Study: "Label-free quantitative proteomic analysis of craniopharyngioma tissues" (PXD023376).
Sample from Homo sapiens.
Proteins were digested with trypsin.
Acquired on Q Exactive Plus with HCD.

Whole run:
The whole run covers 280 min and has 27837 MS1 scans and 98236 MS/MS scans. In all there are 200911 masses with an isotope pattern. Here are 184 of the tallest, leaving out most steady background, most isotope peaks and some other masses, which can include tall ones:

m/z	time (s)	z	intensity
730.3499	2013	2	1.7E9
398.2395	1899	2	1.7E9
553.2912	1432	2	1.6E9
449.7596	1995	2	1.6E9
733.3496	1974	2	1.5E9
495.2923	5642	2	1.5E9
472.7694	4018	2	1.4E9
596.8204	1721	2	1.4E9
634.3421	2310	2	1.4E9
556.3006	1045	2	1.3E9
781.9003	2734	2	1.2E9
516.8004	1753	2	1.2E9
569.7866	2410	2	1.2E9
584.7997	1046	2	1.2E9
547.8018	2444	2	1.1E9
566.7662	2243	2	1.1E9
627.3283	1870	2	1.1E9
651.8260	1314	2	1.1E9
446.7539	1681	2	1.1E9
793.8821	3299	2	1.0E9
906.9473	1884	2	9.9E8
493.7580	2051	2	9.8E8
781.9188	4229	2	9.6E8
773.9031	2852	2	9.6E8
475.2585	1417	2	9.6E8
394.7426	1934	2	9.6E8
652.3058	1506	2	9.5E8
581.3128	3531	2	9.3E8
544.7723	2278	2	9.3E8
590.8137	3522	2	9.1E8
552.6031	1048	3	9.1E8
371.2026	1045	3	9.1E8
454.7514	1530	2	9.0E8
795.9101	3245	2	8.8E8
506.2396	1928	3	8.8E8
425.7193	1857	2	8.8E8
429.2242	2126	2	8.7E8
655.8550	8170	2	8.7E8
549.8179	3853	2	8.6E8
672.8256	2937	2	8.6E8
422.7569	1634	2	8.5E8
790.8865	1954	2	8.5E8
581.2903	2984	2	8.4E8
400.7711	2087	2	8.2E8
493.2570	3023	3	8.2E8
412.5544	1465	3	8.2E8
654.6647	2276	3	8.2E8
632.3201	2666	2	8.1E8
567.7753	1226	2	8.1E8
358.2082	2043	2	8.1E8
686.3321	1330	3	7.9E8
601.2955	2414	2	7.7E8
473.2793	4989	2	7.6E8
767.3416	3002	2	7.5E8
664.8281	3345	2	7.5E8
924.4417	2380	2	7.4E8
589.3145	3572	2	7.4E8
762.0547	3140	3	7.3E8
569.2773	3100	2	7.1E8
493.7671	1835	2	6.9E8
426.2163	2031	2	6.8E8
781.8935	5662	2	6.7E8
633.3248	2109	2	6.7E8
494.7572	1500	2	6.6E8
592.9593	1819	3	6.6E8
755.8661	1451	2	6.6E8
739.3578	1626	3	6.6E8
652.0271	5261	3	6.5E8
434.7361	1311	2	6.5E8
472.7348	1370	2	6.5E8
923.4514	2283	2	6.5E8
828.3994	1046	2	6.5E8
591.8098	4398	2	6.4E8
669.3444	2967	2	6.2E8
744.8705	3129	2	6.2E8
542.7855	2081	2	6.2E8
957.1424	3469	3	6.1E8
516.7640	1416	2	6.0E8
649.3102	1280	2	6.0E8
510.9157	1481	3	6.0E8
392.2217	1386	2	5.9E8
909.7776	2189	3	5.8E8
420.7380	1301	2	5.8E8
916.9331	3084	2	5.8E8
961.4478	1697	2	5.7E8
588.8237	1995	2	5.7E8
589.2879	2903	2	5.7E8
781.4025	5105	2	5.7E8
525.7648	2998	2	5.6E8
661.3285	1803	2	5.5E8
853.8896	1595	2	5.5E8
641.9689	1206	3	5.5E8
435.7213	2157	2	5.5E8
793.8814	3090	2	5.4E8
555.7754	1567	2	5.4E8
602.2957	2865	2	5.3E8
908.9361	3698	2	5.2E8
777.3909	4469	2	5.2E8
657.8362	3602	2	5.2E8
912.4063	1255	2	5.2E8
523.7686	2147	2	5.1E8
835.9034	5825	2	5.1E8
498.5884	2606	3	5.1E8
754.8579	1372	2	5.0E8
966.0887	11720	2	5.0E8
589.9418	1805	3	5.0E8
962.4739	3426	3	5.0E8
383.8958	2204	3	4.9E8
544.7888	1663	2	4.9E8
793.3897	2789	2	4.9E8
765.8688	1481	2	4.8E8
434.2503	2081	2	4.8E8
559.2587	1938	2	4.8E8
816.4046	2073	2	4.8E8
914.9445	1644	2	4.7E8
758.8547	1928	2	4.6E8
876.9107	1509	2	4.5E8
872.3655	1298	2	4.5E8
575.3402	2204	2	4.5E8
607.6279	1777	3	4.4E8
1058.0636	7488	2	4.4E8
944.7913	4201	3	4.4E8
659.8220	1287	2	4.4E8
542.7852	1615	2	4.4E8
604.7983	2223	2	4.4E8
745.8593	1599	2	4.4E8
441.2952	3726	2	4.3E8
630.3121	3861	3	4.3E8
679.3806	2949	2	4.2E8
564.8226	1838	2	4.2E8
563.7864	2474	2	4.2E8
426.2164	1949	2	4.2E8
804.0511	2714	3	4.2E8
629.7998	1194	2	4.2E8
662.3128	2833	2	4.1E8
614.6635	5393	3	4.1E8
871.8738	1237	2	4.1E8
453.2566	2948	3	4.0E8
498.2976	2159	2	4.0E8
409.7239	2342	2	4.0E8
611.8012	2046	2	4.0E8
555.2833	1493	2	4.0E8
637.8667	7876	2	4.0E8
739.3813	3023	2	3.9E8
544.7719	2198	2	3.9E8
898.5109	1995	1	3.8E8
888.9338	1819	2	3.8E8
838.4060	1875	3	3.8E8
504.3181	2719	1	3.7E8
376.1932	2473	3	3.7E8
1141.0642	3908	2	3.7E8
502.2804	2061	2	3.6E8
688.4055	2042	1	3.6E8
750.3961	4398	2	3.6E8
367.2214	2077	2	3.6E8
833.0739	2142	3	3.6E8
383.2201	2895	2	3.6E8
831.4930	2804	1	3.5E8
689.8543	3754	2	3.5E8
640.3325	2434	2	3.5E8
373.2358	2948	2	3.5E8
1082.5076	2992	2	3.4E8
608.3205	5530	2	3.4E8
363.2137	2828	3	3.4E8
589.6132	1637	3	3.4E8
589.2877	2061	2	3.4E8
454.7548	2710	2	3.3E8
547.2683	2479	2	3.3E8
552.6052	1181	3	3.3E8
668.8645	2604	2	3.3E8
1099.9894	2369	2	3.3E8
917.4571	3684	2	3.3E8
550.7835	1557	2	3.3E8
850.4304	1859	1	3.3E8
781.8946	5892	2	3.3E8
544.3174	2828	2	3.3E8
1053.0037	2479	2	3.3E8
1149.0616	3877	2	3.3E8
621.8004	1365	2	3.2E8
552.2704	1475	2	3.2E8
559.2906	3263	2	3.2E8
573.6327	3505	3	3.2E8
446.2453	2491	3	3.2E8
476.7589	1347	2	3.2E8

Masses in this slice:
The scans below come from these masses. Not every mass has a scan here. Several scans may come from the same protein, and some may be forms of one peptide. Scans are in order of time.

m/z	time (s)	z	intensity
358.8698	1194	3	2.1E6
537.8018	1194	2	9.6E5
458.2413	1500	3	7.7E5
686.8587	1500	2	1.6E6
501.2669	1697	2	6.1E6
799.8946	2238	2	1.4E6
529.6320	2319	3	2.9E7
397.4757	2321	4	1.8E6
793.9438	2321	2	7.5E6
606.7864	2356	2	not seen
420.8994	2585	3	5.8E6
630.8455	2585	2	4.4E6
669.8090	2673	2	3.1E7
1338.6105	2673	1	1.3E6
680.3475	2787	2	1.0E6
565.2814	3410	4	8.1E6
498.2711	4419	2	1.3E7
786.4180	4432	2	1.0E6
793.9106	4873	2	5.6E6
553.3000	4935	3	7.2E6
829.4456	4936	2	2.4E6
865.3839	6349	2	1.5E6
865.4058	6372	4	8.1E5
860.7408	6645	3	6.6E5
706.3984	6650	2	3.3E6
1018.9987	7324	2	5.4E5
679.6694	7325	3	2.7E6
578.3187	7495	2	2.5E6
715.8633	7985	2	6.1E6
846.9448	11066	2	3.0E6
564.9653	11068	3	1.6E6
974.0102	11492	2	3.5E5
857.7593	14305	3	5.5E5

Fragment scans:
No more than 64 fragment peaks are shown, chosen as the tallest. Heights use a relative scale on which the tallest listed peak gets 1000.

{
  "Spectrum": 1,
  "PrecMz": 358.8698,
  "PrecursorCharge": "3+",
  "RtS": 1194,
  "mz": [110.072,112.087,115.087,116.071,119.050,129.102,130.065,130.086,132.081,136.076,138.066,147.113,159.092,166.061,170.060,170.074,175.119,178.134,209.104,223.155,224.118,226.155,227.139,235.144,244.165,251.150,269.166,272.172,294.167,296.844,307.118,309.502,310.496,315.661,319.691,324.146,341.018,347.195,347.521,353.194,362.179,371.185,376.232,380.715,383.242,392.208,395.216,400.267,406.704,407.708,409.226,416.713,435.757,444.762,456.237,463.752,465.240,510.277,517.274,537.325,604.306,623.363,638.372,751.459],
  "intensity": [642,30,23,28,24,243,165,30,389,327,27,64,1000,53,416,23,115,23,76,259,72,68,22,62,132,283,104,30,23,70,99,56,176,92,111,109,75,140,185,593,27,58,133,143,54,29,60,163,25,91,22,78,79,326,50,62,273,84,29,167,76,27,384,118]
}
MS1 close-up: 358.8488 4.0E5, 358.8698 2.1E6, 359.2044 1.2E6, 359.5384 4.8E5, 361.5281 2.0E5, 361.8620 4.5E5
Suggested sequence: WHLTHRPK
Match probability: 0.99
Lower-ranked matches: -
Ions assigned:
147.113,y1
244.165,y2
400.267,y3
537.325,y4
269.166,y4 2+
638.372,y5
319.691,y5 2+
751.459,y6
376.232,y6 2+
444.762,y7 2+
296.844,y7 3+
324.146,b2
129.102,y1-H2O
130.086,y1-NH3
226.155,y2-H2O
227.139,y2-NH3
383.242,y3-NH3
435.757,y7-H2O 2+
407.708,b6-NH3 2+
456.237,b7-NH3 2+
353.194,precursor-NH3 3+
223.155,int. HL-CO
251.150,int. HL
294.167,int. HR
395.216,int. THR
110.072,H immonium
112.087,R-NH3 immonium
159.092,W immonium

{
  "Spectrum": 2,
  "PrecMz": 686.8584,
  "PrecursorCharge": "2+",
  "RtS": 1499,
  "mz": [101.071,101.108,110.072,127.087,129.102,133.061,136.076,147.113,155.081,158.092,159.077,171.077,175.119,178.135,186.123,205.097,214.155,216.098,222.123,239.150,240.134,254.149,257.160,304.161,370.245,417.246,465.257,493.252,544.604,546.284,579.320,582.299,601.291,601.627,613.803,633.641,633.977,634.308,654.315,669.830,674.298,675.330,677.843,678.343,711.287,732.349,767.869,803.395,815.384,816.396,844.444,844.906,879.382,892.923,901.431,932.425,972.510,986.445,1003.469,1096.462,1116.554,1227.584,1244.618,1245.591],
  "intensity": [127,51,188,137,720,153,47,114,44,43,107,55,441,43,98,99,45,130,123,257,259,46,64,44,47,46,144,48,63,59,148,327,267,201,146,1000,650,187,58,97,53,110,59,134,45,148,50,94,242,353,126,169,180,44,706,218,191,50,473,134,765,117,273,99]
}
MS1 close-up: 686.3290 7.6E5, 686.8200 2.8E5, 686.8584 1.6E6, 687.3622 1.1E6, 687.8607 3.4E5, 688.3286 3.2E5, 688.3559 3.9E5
Suggested sequence: KQLAEQEELER
Match probability: 0.99
Lower-ranked matches: -
Ions assigned:
175.119,y1
304.161,y2
417.246,y3
546.284,y4
675.330,y5
803.395,y6
932.425,y7
1003.469,y8
1116.554,y9
1244.618,y10
257.160,b2
370.245,b3
158.092,y1-NH3
986.445,y8-NH3
1227.584,y10-NH3
613.803,y10-H2O 2+
239.150,b2-H2O
240.134,b2-NH3
101.108,a1
678.343,precursor-NH3 2+
101.071,Q immonium

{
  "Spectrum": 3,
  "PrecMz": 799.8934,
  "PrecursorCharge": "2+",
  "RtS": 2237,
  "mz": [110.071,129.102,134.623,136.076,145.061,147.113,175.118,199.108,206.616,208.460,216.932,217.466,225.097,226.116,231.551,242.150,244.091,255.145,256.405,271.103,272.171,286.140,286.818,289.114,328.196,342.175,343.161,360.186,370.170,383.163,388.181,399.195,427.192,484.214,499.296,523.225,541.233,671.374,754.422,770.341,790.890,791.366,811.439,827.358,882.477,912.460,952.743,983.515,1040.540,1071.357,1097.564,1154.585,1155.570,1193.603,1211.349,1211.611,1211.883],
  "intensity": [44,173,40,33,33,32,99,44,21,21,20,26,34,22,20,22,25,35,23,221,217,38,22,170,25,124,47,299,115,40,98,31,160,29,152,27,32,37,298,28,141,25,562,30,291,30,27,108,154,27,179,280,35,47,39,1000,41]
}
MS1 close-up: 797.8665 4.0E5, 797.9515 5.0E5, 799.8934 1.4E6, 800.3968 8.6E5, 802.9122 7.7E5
Suggested sequence: SGSGVGGGGTAGPGTGGLPR
Match probability: 0.99
Lower-ranked matches: -
Ions assigned:
175.118,y1
272.171,y2
499.296,y5
754.422,y8
811.439,y9
882.477,y10
983.515,y11
1040.540,y12
1097.564,y13
1154.585,y14
1211.611,y15
145.061,b2
289.114,b4
388.181,b5
255.145,y2-NH3
1193.603,y15-H2O
271.103,b4-H2O
370.170,b5-H2O
427.192,b6-H2O
484.214,b7-H2O
541.233,b8-H2O
770.341,b11-H2O
827.358,b12-H2O
360.186,a5
790.890,precursor-H2O 2+
226.116,int. AGP

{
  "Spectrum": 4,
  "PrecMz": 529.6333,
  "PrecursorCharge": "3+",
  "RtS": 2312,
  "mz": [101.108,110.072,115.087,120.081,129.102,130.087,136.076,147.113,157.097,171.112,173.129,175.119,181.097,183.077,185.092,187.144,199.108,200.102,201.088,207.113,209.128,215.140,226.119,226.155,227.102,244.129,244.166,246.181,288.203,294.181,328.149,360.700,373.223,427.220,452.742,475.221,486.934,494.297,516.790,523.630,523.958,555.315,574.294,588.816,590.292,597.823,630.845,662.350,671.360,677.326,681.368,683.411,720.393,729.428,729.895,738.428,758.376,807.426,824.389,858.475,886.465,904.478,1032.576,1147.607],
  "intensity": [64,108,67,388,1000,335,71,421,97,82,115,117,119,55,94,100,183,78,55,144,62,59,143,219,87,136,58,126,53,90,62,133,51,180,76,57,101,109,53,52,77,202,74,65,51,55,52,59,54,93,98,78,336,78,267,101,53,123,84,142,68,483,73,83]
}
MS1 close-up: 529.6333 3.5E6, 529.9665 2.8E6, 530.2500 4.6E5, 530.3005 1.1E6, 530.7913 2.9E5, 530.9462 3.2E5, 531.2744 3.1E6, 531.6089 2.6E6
Suggested sequence: KPTLDKPSPETFVK
Match probability: 0.99
Lower-ranked matches: -
Ions assigned:
147.113,y1
246.181,y2
494.297,y4
720.393,y6
360.700,y6 2+
807.426,y7
904.478,y8
452.742,y8 2+
1032.576,y9
516.790,y9 2+
1147.607,y10
630.845,y11 2+
681.368,y12 2+
729.895,y13 2+
486.934,y13 3+
226.155,b2
555.315,b5
683.411,b6
597.823,b11 2+
671.360,b12 2+
129.102,y1-H2O
130.087,y1-NH3
886.465,y8-H2O
209.128,b2-NH3
588.816,b11-H2O 2+
662.350,b12-H2O 2+
101.108,a1
523.630,precursor-H2O 3+
523.958,precursor-NH3 3+
157.097,int. PS-CO
171.112,int. PT-CO
181.097,int. PT-H2O
185.092,int. PS
187.144,int. TL-CO
199.108,int. PT
215.140,int. TL
227.102,int. PE
244.129,int. DK
328.149,int. PET
427.220,int. PTLD
475.221,int. PETF
120.081,F immonium

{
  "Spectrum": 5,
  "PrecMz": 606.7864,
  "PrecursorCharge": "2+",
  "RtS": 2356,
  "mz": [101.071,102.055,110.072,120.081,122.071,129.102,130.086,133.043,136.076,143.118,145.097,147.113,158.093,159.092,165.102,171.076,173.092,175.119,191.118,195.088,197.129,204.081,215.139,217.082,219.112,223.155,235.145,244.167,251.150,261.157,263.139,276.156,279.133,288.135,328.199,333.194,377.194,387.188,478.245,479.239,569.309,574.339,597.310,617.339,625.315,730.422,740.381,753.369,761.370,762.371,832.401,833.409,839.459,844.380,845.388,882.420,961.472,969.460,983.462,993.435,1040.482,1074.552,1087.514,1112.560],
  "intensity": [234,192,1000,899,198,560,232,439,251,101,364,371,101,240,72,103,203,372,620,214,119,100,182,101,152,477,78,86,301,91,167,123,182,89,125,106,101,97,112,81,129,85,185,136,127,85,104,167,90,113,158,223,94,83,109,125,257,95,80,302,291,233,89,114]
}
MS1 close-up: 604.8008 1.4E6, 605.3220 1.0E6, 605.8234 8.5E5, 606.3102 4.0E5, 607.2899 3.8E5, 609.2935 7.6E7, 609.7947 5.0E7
Suggested sequence: TAGTEQFTAMR
Match probability: 0.99
Lower-ranked matches: -
Ions assigned:
175.119,y1
377.194,y3
478.245,y4
625.315,y5
753.369,y6
882.420,y7
983.462,y8
1040.482,y9
173.092,b2
158.093,y1-NH3
145.097,a2
101.071,Q immonium
102.055,E immonium
120.081,F immonium

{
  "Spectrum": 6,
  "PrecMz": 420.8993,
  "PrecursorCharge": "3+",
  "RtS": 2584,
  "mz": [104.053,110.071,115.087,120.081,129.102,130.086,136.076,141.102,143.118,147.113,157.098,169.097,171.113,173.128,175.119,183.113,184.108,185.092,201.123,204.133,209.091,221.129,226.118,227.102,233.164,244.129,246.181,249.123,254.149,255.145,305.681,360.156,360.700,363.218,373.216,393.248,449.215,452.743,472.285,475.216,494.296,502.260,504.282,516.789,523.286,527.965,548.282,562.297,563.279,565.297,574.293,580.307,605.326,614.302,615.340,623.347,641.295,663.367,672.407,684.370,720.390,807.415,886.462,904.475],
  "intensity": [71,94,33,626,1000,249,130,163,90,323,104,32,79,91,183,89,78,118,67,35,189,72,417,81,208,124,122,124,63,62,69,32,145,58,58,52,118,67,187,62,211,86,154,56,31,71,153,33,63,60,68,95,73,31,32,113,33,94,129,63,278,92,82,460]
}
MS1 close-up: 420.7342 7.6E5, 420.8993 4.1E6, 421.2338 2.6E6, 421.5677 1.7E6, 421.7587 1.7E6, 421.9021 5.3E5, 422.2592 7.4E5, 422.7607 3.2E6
Compared with scan 4, this peptide measures about 326.20 Da lighter. Shared peaks include scan 4's y2, y4, y6, y6 2+, y7, y8, y8 2+ and y9 2+.
Suggested sequence: LDKPSPETFVK
Match probability: 0.99
Lower-ranked matches: -
Ions assigned:
147.113,y1
246.181,y2
393.248,y3
494.296,y4
720.390,y6
360.700,y6 2+
807.415,y7
904.475,y8
452.743,y8 2+
516.789,y9 2+
129.102,y1-H2O
130.086,y1-NH3
605.326,y5-H2O
886.462,y8-H2O
565.297,y10-H2O 2+
523.286,b5-H2O
201.123,a2
475.216,int. PETF
120.081,F immonium

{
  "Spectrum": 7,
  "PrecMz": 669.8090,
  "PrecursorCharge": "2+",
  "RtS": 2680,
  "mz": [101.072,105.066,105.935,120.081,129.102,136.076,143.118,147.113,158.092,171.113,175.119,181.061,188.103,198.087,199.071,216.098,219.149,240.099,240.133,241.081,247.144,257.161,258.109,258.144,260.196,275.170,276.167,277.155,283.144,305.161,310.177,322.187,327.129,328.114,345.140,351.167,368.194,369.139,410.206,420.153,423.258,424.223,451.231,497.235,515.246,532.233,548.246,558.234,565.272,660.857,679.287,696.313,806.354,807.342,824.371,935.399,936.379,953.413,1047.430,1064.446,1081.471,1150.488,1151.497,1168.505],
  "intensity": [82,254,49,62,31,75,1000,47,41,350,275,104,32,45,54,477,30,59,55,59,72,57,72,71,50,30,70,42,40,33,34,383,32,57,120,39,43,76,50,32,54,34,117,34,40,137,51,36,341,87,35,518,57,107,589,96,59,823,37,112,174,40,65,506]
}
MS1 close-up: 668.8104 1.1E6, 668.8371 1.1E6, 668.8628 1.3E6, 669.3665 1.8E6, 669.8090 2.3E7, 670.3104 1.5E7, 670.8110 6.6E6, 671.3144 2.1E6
Suggested sequence: GISQEQMNEFR
Match probability: 0.99
Lower-ranked matches: -
Ions assigned:
175.119,y1
322.187,y2
451.231,y3
565.272,y4
696.313,y5
824.371,y6
953.413,y7
1081.471,y8
1168.505,y9
171.113,b2
258.144,b3
515.246,b5
158.092,y1-NH3
305.161,y2-NH3
548.246,y4-NH3
679.287,y5-NH3
806.354,y6-H2O
807.342,y6-NH3
935.399,y7-H2O
936.379,y7-NH3
1064.446,y8-NH3
532.233,y8-H2O 2+
1150.488,y9-H2O
240.133,b3-H2O
368.194,b4-H2O
497.235,b5-H2O
143.118,a2
188.103,int. SQ-CO
198.087,int. SQ-H2O
216.098,int. SQ
240.099,int. QE-H2O
258.109,int. QE
327.129,int. SQE-H2O
345.140,int. SQE
101.072,Q immonium
120.081,F immonium

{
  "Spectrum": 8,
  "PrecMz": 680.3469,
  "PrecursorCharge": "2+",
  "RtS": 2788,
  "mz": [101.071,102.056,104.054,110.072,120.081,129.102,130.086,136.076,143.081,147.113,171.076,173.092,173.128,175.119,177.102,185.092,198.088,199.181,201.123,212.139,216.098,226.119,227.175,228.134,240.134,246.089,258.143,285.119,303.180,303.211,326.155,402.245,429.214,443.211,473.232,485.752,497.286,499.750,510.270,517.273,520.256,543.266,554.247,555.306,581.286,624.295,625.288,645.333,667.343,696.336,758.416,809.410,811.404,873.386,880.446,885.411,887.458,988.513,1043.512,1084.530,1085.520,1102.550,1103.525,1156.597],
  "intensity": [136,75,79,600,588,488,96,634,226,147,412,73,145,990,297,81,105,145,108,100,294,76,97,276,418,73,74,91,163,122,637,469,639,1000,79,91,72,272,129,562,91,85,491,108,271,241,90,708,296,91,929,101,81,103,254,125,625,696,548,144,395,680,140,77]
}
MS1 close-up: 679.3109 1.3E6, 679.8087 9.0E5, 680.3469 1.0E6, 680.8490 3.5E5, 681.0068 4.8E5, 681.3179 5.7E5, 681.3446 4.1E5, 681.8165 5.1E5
Suggested sequence: GSINTELQDVQR
Match probability: 0.99
Lower-ranked matches: -
Ions assigned:
175.119,y1
303.180,y2
402.245,y3
517.273,y4
645.333,y5
758.416,y6
887.458,y7
988.513,y8
1102.550,y9
258.143,b3
473.232,b5
485.752,y8-H2O 2+
1084.530,y9-H2O
1085.520,y9-NH3
543.266,y9-NH3 2+
240.134,b3-H2O
101.071,Q immonium
102.056,E immonium

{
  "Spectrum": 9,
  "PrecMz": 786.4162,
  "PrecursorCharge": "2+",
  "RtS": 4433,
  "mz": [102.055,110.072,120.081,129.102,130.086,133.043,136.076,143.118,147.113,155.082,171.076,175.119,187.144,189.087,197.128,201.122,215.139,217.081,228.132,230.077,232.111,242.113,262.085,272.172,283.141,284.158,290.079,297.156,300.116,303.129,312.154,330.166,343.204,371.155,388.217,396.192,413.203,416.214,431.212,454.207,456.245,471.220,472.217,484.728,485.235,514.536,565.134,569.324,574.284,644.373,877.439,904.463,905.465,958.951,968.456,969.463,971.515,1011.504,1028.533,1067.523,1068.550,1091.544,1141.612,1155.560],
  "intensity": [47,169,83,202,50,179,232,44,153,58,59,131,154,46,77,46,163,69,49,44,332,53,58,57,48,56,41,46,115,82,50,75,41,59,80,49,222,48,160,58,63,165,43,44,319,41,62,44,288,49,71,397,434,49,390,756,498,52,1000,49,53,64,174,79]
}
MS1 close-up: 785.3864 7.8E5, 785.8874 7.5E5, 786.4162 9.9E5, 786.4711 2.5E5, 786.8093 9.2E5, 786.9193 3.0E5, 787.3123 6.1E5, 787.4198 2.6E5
Suggested sequence: ITDTIGPTETSIAPR
Match probability: 0.99
Lower-ranked matches: -
Ions assigned:
175.119,y1
272.172,y2
343.204,y3
644.373,y6
971.515,y9
1028.533,y10
1141.612,y11
215.139,b2
330.166,b3
431.212,b4
197.128,b2-H2O
312.154,b3-H2O
413.203,b4-H2O
1011.504,b10-H2O
187.144,a2
102.055,E immonium

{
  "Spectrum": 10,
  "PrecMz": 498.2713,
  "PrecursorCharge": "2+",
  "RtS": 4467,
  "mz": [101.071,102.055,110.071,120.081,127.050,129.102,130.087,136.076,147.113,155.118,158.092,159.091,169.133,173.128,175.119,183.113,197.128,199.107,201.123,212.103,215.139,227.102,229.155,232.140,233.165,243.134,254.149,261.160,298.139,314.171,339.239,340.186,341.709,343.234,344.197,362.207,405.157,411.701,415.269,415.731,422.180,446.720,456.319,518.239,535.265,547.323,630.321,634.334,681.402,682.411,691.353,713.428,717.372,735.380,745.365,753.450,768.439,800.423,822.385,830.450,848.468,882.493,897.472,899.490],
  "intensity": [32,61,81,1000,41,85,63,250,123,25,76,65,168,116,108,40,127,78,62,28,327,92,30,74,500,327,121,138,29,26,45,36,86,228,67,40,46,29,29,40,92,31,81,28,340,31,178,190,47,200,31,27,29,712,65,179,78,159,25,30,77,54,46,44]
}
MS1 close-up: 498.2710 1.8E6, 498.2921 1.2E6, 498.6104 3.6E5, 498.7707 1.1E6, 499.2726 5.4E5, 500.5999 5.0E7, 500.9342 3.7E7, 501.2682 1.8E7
Suggested sequence: FLTVLC[Carbamidomethyl]SR
Match probability: 0.99
Lower-ranked matches: -
Ions assigned:
175.119,y1
422.180,y3
535.265,y4
634.334,y5
735.380,y6
848.468,y7
261.160,b2
362.207,b3
158.092,y1-NH3
405.157,y3-NH3
518.239,y4-NH3
717.372,y6-H2O
830.450,y7-H2O
415.731,y7-H2O 2+
344.197,b3-H2O
233.165,a2
173.128,int. TV-CO
183.113,int. TV-H2O
197.128,int. LT-H2O
201.123,int. TV
215.139,int. LT
120.081,F immonium

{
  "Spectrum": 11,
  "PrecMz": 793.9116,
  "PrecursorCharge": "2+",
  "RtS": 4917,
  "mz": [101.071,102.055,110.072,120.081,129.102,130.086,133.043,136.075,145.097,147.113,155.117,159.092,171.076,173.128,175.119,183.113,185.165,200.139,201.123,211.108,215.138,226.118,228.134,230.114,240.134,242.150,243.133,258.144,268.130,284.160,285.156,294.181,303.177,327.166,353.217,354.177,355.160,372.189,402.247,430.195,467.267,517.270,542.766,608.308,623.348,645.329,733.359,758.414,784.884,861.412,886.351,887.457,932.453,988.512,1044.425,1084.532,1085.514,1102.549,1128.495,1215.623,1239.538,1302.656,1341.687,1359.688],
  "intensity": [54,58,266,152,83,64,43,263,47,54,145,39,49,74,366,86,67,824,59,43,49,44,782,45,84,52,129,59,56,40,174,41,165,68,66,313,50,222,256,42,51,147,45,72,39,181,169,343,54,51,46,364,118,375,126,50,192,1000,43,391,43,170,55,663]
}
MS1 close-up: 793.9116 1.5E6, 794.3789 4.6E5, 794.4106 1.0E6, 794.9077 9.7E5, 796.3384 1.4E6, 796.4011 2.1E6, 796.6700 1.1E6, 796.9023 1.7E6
Relative to scan 8, this peptide measures about 227.13 Da heavier. Recurring here: scan 8's y2, y3, y4, y5, y6, y7, y8 and y9.
Suggested sequence: NLGSINTELQDVQR
Match probability: 0.99
Lower-ranked matches: -
Ions assigned:
175.119,y1
303.177,y2
402.247,y3
517.270,y4
645.329,y5
758.414,y6
887.457,y7
988.512,y8
1102.549,y9
1215.623,y10
608.308,y10 2+
1302.656,y11
1359.688,y12
228.134,b2
285.156,b3
372.189,b4
1084.532,y9-H2O
1085.514,y9-NH3
542.766,y9-H2O 2+
1341.687,y12-H2O
211.108,b2-NH3
268.130,b3-NH3
354.177,b4-H2O
355.160,b4-NH3
467.267,b5-H2O
200.139,a2
173.128,int. SI-CO
183.113,int. SI-H2O
201.123,int. SI
215.138,int. EL-CO
240.134,int. LGS-H2O
242.150,int. LQ
243.133,int. EL
258.144,int. LGS
101.071,Q immonium
102.055,E immonium

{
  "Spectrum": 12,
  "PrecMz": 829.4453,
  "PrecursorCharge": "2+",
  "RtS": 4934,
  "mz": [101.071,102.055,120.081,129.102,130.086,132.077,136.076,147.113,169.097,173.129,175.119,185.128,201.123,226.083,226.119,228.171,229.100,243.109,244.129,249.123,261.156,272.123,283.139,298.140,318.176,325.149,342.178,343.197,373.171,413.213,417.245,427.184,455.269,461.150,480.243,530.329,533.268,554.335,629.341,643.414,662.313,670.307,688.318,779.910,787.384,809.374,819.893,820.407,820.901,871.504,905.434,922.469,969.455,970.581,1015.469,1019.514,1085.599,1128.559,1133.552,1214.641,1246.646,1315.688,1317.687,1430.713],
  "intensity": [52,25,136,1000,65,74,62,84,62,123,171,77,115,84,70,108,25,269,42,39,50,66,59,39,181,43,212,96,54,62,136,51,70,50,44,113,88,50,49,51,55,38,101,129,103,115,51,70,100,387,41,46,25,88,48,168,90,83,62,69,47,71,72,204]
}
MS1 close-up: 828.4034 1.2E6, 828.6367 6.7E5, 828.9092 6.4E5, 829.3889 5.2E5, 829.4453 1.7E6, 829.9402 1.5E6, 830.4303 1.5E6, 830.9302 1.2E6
Suggested sequence: VKDTEDVPMILVGNK
Match probability: 0.99
Lower-ranked matches: -
Ions assigned:
147.113,y1
261.156,y2
318.176,y3
417.245,y4
530.329,y5
643.414,y6
871.504,y8
970.581,y9
1085.599,y10
1214.641,y11
1315.688,y12
1430.713,y13
779.910,y14 2+
228.171,b2
343.197,b3
688.318,b6
787.384,b7
1015.469,b9
1128.559,b10
129.102,y1-H2O
130.086,y1-NH3
244.129,y2-NH3
670.307,b6-H2O
455.269,int. PMIL
461.150,int. DTED
554.335,int. PMILV
102.055,E immonium

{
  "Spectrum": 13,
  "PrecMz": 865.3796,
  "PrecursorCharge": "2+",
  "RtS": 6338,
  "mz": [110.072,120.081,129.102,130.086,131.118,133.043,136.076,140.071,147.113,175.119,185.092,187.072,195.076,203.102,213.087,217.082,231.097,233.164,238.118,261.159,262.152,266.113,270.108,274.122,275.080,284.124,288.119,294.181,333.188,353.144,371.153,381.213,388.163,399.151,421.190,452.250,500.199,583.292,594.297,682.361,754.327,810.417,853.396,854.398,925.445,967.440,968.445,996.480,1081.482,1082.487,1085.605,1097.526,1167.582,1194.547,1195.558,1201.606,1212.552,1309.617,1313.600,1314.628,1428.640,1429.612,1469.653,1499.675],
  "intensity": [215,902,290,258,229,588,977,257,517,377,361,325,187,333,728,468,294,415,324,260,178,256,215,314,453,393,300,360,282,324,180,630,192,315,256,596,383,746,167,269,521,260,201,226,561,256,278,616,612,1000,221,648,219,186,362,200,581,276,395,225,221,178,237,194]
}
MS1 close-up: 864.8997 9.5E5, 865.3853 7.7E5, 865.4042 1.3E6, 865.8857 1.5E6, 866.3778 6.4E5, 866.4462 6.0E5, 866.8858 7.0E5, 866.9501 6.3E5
Suggested sequence: ETADTDTADQVMASFK
Match probability: 0.99
Lower-ranked matches: -
Ions assigned:
147.113,y1
294.181,y2
381.213,y3
452.250,y4
583.292,y5
682.361,y6
810.417,y7
925.445,y8
996.480,y9
1097.526,y10
1212.552,y11
1313.600,y12
1428.640,y13
1499.675,y14
231.097,b2
129.102,y1-H2O
130.086,y1-NH3
1194.547,y11-H2O
213.087,b2-H2O
284.124,b3-H2O
399.151,b4-H2O
500.199,b5-H2O
203.102,a2
187.072,int. AD
217.082,int. DT
270.108,int. TAD-H2O
288.119,int. TAD
120.081,F immonium

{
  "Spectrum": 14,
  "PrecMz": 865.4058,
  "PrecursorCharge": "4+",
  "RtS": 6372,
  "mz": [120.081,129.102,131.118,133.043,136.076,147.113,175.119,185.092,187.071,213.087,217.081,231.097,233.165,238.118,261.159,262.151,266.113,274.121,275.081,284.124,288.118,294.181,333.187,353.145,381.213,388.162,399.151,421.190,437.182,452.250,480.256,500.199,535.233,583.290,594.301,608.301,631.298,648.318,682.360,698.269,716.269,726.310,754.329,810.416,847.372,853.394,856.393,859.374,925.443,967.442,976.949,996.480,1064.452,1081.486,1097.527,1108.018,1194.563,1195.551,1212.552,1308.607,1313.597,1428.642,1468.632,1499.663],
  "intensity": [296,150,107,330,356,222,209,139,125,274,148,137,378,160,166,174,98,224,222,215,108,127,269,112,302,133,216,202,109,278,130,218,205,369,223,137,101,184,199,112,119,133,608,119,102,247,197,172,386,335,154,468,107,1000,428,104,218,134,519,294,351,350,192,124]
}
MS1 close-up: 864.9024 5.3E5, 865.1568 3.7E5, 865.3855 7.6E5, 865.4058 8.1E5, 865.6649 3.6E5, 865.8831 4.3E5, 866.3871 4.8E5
Compared with scan 13, this peptide measures about 1728.85 Da heavier. Shared peaks include scan 13's y7, y8, y9, y10, y11, y12, y13 and y14.
Suggested sequence: LGVVTFQ[Deamidated]AFIDFM[Oxidation]SRETADTDTADQVMASFK
Match probability: 0.55
Lower-ranked matches: LGVVTFQAFIDFM[Oxidation]SRETADTDTADQVMASFK via the M+1 peak [0.30]
A deamidated peptide is hard to tell from a heavier isotope of the unmodified one.
Ions assigned for the first candidate:
147.113,y1
294.181,y2
381.213,y3
452.250,y4
583.290,y5
682.360,y6
810.416,y7
925.443,y8
996.480,y9
1097.527,y10
1212.552,y11
1313.597,y12
1428.642,y13
1499.663,y14
129.102,y1-H2O
288.118,int. TAD
437.182,int. MASF
120.081,F immonium

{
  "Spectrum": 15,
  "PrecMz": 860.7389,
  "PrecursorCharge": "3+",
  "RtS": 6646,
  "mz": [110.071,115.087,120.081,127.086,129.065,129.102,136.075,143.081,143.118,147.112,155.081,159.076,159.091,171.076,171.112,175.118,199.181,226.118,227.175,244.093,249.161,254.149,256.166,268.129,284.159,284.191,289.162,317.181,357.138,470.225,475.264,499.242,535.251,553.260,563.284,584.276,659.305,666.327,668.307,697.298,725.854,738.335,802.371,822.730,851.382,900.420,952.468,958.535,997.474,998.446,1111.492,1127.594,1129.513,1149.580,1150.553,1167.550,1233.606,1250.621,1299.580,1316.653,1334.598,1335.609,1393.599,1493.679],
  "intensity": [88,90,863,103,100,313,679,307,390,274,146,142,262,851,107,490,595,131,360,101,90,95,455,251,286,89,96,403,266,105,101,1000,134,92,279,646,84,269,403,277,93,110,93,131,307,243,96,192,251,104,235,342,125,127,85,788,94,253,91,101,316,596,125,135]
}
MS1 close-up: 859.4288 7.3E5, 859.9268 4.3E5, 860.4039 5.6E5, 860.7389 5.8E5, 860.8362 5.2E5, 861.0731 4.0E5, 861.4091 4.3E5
Suggested sequence: not identified

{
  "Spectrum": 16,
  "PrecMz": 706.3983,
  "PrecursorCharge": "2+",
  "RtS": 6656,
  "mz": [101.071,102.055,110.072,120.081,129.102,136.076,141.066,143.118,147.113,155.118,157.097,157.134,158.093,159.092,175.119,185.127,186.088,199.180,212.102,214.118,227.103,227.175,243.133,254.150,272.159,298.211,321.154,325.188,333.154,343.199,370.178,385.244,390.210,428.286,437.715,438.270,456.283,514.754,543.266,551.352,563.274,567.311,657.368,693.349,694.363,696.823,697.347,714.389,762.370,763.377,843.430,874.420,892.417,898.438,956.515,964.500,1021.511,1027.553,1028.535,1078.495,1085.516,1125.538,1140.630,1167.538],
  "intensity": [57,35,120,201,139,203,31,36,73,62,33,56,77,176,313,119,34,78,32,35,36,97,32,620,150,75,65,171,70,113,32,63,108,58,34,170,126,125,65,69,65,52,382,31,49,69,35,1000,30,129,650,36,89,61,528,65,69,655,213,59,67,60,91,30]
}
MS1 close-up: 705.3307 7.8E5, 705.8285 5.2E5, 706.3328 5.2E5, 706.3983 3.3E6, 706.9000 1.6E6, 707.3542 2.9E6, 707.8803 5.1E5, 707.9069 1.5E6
Suggested sequence: GTLLALEGPGLSQR
Match probability: 0.99
Lower-ranked matches: -
Ions assigned:
175.119,y1
390.210,y3
657.368,y6
714.389,y7
843.430,y8
956.515,y9
1027.553,y10
1140.630,y11
272.159,b3
385.244,b4
456.283,b5
158.093,y1-NH3
141.066,b2-H2O
254.150,b3-H2O
438.270,b5-H2O
551.352,b6-H2O
428.286,a5
157.134,int. LA-CO
185.127,int. LA
199.180,int. LL-CO
212.102,int. GPG
227.175,int. LL
243.133,int. LE
298.211,int. LLA
325.188,int. GPGL
101.071,Q immonium
102.055,E immonium

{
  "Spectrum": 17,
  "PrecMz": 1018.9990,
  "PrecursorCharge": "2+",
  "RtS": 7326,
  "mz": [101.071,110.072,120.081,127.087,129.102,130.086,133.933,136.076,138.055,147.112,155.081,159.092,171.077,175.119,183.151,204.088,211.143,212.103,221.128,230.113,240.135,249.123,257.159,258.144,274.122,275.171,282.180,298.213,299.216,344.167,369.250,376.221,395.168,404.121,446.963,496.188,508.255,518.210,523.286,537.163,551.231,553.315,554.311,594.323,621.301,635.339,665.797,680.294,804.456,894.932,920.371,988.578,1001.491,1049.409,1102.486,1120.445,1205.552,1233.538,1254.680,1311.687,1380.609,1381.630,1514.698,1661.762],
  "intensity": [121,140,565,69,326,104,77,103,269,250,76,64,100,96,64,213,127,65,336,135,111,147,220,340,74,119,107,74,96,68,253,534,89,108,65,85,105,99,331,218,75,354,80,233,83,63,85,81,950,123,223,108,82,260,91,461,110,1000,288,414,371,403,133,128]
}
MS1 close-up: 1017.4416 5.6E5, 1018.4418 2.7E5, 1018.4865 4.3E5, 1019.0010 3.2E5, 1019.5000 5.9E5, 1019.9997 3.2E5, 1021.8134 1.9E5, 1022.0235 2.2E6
Suggested sequence: TFSC[Carbamidomethyl]MVGHEALPLAFTQK
Match probability: 0.99
Lower-ranked matches: -
Ions assigned:
147.112,y1
275.171,y2
376.221,y3
523.286,y4
594.323,y5
804.456,y7
988.578,y9
1254.680,y11
1311.687,y12
894.932,y16 2+
249.123,b2
496.188,b4
920.371,b8
1049.409,b9
1120.445,b10
1233.538,b11
665.797,b12 2+
1514.698,b14
1661.762,b15
129.102,y1-H2O
130.086,y1-NH3
257.159,y2-H2O
258.144,y2-NH3
221.128,a2
211.143,int. LP
212.103,int. TQ-H2O
230.113,int. TQ
282.180,int. ALP
395.168,int. GHEA
101.071,Q immonium
110.072,H immonium
120.081,F immonium

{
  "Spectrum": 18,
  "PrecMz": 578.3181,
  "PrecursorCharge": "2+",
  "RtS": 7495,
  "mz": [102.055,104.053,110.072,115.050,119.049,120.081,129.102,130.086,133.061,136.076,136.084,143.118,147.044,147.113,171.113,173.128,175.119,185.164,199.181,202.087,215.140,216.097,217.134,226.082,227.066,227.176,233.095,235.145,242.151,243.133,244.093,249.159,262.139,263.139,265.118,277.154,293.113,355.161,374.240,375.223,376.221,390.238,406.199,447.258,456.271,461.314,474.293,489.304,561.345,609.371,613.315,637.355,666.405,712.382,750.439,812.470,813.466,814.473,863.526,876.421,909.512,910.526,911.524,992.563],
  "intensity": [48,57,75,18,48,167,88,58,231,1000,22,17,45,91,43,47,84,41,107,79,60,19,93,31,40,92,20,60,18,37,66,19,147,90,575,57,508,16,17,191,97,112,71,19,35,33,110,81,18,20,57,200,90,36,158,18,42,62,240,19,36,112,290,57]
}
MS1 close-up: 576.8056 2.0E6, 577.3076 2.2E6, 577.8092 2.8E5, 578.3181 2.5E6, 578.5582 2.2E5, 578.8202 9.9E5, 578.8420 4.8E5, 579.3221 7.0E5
Suggested sequence: YELIYVLDK
Match probability: 0.99
Lower-ranked matches: -
Ions assigned:
147.113,y1
262.139,y2
375.223,y3
474.293,y4
637.355,y5
750.439,y6
863.526,y7
992.563,y8
293.113,b2
406.199,b3
129.102,y1-H2O
130.086,y1-NH3
265.118,a2
199.181,int. LI-CO
215.140,int. EL-CO
227.176,int. LI
235.145,int. YV-CO
243.133,int. EL
249.159,int. IY-CO
263.139,int. YV
277.154,int. IY
376.221,int. IYV
390.238,int. LIY
489.304,int. LIYV
102.055,E immonium
136.076,Y immonium

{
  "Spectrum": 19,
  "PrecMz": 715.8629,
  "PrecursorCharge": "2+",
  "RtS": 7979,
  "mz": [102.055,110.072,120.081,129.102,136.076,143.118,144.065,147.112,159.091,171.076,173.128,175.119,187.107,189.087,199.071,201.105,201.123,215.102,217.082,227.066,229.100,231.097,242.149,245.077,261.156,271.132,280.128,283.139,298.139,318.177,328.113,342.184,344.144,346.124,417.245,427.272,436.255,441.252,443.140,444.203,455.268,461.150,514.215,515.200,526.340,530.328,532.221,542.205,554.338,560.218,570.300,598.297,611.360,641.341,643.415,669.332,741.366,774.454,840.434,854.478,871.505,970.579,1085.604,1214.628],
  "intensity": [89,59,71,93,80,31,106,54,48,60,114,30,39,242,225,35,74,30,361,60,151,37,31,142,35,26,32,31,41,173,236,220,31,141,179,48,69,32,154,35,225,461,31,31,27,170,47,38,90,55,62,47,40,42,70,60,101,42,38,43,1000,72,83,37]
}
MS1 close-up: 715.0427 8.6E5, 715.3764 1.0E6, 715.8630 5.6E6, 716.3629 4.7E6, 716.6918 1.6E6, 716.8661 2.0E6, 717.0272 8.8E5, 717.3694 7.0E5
Compared with scan 12, the neutral mass is about 227.16 Da lighter. Recurring here: that scan's y2, y3, y4, y5, y6, y8, y9 and y10. Moved by the same mass: scan 12's b6 to 461.150 (b4 here), b7 to 560.218 (b5 here).
Suggested sequence: DTEDVPMILVGNK
Match probability: 0.99
Lower-ranked matches: -
Ions assigned:
147.112,y1
261.156,y2
318.177,y3
417.245,y4
530.328,y5
643.415,y6
774.454,y7
871.505,y8
436.255,y8 2+
970.579,y9
1085.604,y10
217.082,b2
346.124,b3
461.150,b4
560.218,b5
129.102,y1-H2O
854.478,y8-NH3
199.071,b2-H2O
328.113,b3-H2O
443.140,b4-H2O
542.205,b5-H2O
189.087,a2
532.221,a5
187.107,int. DV-CO
201.105,int. PM-CO
215.102,int. DV
227.066,int. ED-H2O
229.100,int. PM
231.097,int. TE
245.077,int. ED
342.184,int. PMI
344.144,int. EDV
441.252,int. VPMI
455.268,int. PMIL
554.338,int. PMILV
611.360,int. PMILVG
102.055,E immonium

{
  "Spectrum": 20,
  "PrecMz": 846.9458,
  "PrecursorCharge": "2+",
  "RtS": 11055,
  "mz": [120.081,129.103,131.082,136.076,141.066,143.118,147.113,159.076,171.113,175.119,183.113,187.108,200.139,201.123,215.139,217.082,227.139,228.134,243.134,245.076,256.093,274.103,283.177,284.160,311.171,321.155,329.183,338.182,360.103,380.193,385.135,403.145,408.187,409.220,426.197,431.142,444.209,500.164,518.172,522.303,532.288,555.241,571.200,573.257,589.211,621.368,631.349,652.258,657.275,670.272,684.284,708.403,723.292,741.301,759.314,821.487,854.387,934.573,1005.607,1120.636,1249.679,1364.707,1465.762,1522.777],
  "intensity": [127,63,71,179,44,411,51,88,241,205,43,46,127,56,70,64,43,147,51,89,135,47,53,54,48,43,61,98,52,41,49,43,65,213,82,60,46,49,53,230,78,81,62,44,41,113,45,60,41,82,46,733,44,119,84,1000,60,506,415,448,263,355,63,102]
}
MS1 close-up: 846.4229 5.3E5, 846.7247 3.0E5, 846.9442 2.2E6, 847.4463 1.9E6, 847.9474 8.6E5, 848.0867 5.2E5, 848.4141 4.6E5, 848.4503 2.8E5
Suggested sequence: GLGTDEDAIISVLAYR
Match probability: 0.99
Lower-ranked matches: -
Ions assigned:
175.119,y1
338.182,y2
409.220,y3
522.303,y4
621.368,y5
708.403,y6
821.487,y7
934.573,y8
1005.607,y9
1120.636,y10
1249.679,y11
1364.707,y12
1465.762,y13
1522.777,y14
171.113,b2
228.134,b3
329.183,b4
444.209,b5
573.257,b6
759.314,b8
321.155,y2-NH3
311.171,b4-H2O
426.197,b5-H2O
555.241,b6-H2O
670.272,b7-H2O
741.301,b8-H2O
854.387,b9-H2O
143.118,a2
200.139,a3
131.082,int. GT-CO
141.066,int. GT-H2O
159.076,int. GT
183.113,int. IS-H2O
187.108,int. SV
201.123,int. IS
217.082,int. TD
245.076,int. DE
256.093,int. GTD-H2O
274.103,int. GTD
360.103,int. DED
403.145,int. GTDE
431.142,int. DEDA
136.076,Y immonium

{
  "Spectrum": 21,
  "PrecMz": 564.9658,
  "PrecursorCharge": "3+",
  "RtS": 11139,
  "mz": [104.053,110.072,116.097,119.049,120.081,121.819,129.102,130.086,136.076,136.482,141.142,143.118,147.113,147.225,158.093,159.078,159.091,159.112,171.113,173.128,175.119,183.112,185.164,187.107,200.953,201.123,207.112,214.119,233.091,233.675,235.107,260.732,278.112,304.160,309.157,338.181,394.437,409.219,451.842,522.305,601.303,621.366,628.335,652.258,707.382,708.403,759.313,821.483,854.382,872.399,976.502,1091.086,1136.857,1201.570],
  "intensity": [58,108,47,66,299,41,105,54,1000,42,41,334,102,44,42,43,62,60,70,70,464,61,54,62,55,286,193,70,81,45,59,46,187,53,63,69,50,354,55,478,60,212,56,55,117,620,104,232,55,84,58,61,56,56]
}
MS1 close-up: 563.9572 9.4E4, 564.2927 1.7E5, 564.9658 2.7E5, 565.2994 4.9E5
Same neutral mass as scan 20, at another charge. Recurring here: that scan's b8, y1, y2, y3, y4, y5, y6 and y7.
Suggested sequence: GLGTDEDAIISVLAYR
Match probability: 0.99
Lower-ranked matches: -
Ions assigned:
175.119,y1
338.181,y2
409.219,y3
522.305,y4
621.366,y5
708.403,y6
821.483,y7
171.113,b2
759.313,b8
872.399,b9
158.093,y1-NH3
854.382,b9-H2O
143.118,a2
159.078,int. GT
159.112,int. SV-CO
173.128,int. IS-CO
183.112,int. IS-H2O
187.107,int. SV
201.123,int. IS
207.112,int. AY-CO
235.107,int. AY
136.076,Y immonium

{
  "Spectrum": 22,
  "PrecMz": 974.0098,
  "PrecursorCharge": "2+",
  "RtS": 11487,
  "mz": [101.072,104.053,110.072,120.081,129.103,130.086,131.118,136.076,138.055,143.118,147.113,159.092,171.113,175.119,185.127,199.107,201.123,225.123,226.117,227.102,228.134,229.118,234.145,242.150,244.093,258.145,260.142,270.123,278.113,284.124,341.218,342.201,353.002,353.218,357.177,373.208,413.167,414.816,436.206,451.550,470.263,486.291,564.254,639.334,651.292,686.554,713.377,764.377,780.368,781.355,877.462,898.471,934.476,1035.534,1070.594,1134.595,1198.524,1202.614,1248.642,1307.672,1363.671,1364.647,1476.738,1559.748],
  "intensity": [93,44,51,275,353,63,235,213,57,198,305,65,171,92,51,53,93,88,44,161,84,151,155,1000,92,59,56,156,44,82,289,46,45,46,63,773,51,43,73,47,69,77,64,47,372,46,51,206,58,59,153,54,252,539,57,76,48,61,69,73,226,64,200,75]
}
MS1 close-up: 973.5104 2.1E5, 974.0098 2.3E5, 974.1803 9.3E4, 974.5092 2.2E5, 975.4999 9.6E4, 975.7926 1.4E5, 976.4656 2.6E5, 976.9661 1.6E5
Suggested sequence: no confident match

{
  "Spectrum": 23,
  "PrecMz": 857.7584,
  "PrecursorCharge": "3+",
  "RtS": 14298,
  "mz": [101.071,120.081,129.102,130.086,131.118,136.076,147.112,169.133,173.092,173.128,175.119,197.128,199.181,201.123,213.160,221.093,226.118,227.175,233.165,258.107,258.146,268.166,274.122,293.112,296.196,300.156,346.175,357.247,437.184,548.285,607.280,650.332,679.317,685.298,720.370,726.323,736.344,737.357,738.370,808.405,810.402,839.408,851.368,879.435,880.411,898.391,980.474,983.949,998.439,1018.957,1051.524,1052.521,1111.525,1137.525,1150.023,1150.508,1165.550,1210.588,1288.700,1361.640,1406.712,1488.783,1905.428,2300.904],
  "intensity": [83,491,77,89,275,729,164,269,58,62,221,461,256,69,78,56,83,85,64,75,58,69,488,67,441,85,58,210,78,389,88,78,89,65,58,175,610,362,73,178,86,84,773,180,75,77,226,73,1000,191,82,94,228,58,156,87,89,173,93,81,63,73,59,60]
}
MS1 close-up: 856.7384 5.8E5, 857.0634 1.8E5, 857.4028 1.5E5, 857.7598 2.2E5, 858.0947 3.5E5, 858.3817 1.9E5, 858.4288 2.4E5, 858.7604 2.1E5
Suggested sequence: GYYEQTGVGPLPVVLFN[Deamidated]GMPFER
Match probability: 0.99
Lower-ranked matches: -
Ions assigned:
175.119,y1
226.118,y3 2+
548.285,y4
679.317,y5
736.344,y6
851.368,y7
998.439,y8
1111.525,y9
1210.588,y10
1406.712,y12
221.093,b2
898.391,b8
1165.550,b11
169.133,int. PV-CO
197.128,int. PV
213.160,int. VL
258.107,int. EQ
258.146,int. TGV
268.166,int. GPL
293.112,int. YE
296.196,int. PVV
101.071,Q immonium
120.081,F immonium
136.076,Y immonium

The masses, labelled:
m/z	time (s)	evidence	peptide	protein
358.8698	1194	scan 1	WHLTHRPK	THBS2
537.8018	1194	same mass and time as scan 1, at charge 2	WHLTHRPK	THBS2
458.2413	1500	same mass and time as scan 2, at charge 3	KQLAEQEELER	SWAP70
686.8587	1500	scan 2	KQLAEQEELER	SWAP70
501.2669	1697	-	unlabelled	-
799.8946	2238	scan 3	SGSGVGGGGTAGPGTGGLPR	TOMM70
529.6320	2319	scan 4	KPTLDKPSPETFVK	HSD17B12
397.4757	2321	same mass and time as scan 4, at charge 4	KPTLDKPSPETFVK	HSD17B12
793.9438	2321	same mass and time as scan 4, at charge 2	KPTLDKPSPETFVK	HSD17B12
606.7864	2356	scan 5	TAGTEQFTAMR	RAP1A (or a close relative)
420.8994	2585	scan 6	LDKPSPETFVK	HSD17B12
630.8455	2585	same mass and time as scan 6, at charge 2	LDKPSPETFVK	HSD17B12
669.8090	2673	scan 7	GISQEQMNEFR	ACTN1
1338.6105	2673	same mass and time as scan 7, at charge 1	GISQEQMNEFR	ACTN1
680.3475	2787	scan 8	GSINTELQDVQR	SEC22B
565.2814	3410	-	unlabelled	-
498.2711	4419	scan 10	FLTVLC[Carbamidomethyl]SR	ANXA4
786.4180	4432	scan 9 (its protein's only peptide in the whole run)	ITDTIGPTETSIAPR	BMP2K (rests on one peptide)
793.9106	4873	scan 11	NLGSINTELQDVQR	SEC22B
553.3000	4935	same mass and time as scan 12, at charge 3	VKDTEDVPMILVGNK	RAP1A
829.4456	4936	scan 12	VKDTEDVPMILVGNK	RAP1A
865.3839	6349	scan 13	ETADTDTADQVMASFK	ACTN1
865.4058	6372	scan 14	LGVVTFQ[Deamidated]AFIDFM[Oxidation]SRETADTDTADQVMASFK (uncertain)	ACTN1
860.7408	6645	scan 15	unlabelled	-
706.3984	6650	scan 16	GTLLALEGPGLSQR	THBS2
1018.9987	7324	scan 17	TFSC[Carbamidomethyl]MVGHEALPLAFTQK	IGHA1 (or a close relative)
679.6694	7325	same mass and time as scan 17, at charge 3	TFSC[Carbamidomethyl]MVGHEALPLAFTQK	IGHA1 (or a close relative)
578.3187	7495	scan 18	YELIYVLDK	C9
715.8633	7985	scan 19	DTEDVPMILVGNK	RAP1A
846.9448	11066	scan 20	GLGTDEDAIISVLAYR	ANXA4
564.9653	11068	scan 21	GLGTDEDAIISVLAYR	ANXA4
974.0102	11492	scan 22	unlabelled	-
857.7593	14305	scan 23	GYYEQTGVGPLPVVLFN[Deamidated]GMPFER	UGGT1

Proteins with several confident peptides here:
- Scans 1 and 16: 2 peptides of Thrombospondin-2 (THBS2, P35442). These scans cover residues 98-111 and 1112-1119 of its 1172 residues.
- Scans 4 and 6: 2 peptides of Very-long-chain 3-oxoacyl-CoA reductase (HSD17B12, Q53GQ0). These scans cover residues 244-257 of its 312 residues.
- Scans 5, 12 and 19: 3 peptides of Ras-related protein Rap-1A (RAP1A, P62834). These scans cover residues 58-68 and 103-117 of its 184 residues. 1 of the peptides could also come from a close relative.
- Scans 7, 13 and 14: 3 peptides of Alpha-actinin-1 (ACTN1, P12814). These scans cover residues 742-752 and 804-834 of its 892 residues.
- Scans 8 and 11: 2 peptides of Vesicle-trafficking protein SEC22b (SEC22B, O75396). These scans cover residues 134-147 of its 215 residues.
- Scans 10, 20 and 21: 2 peptides of Annexin A4 (ANXA4, P09525). These scans cover residues 29-44 and 193-200 of its 319 residues.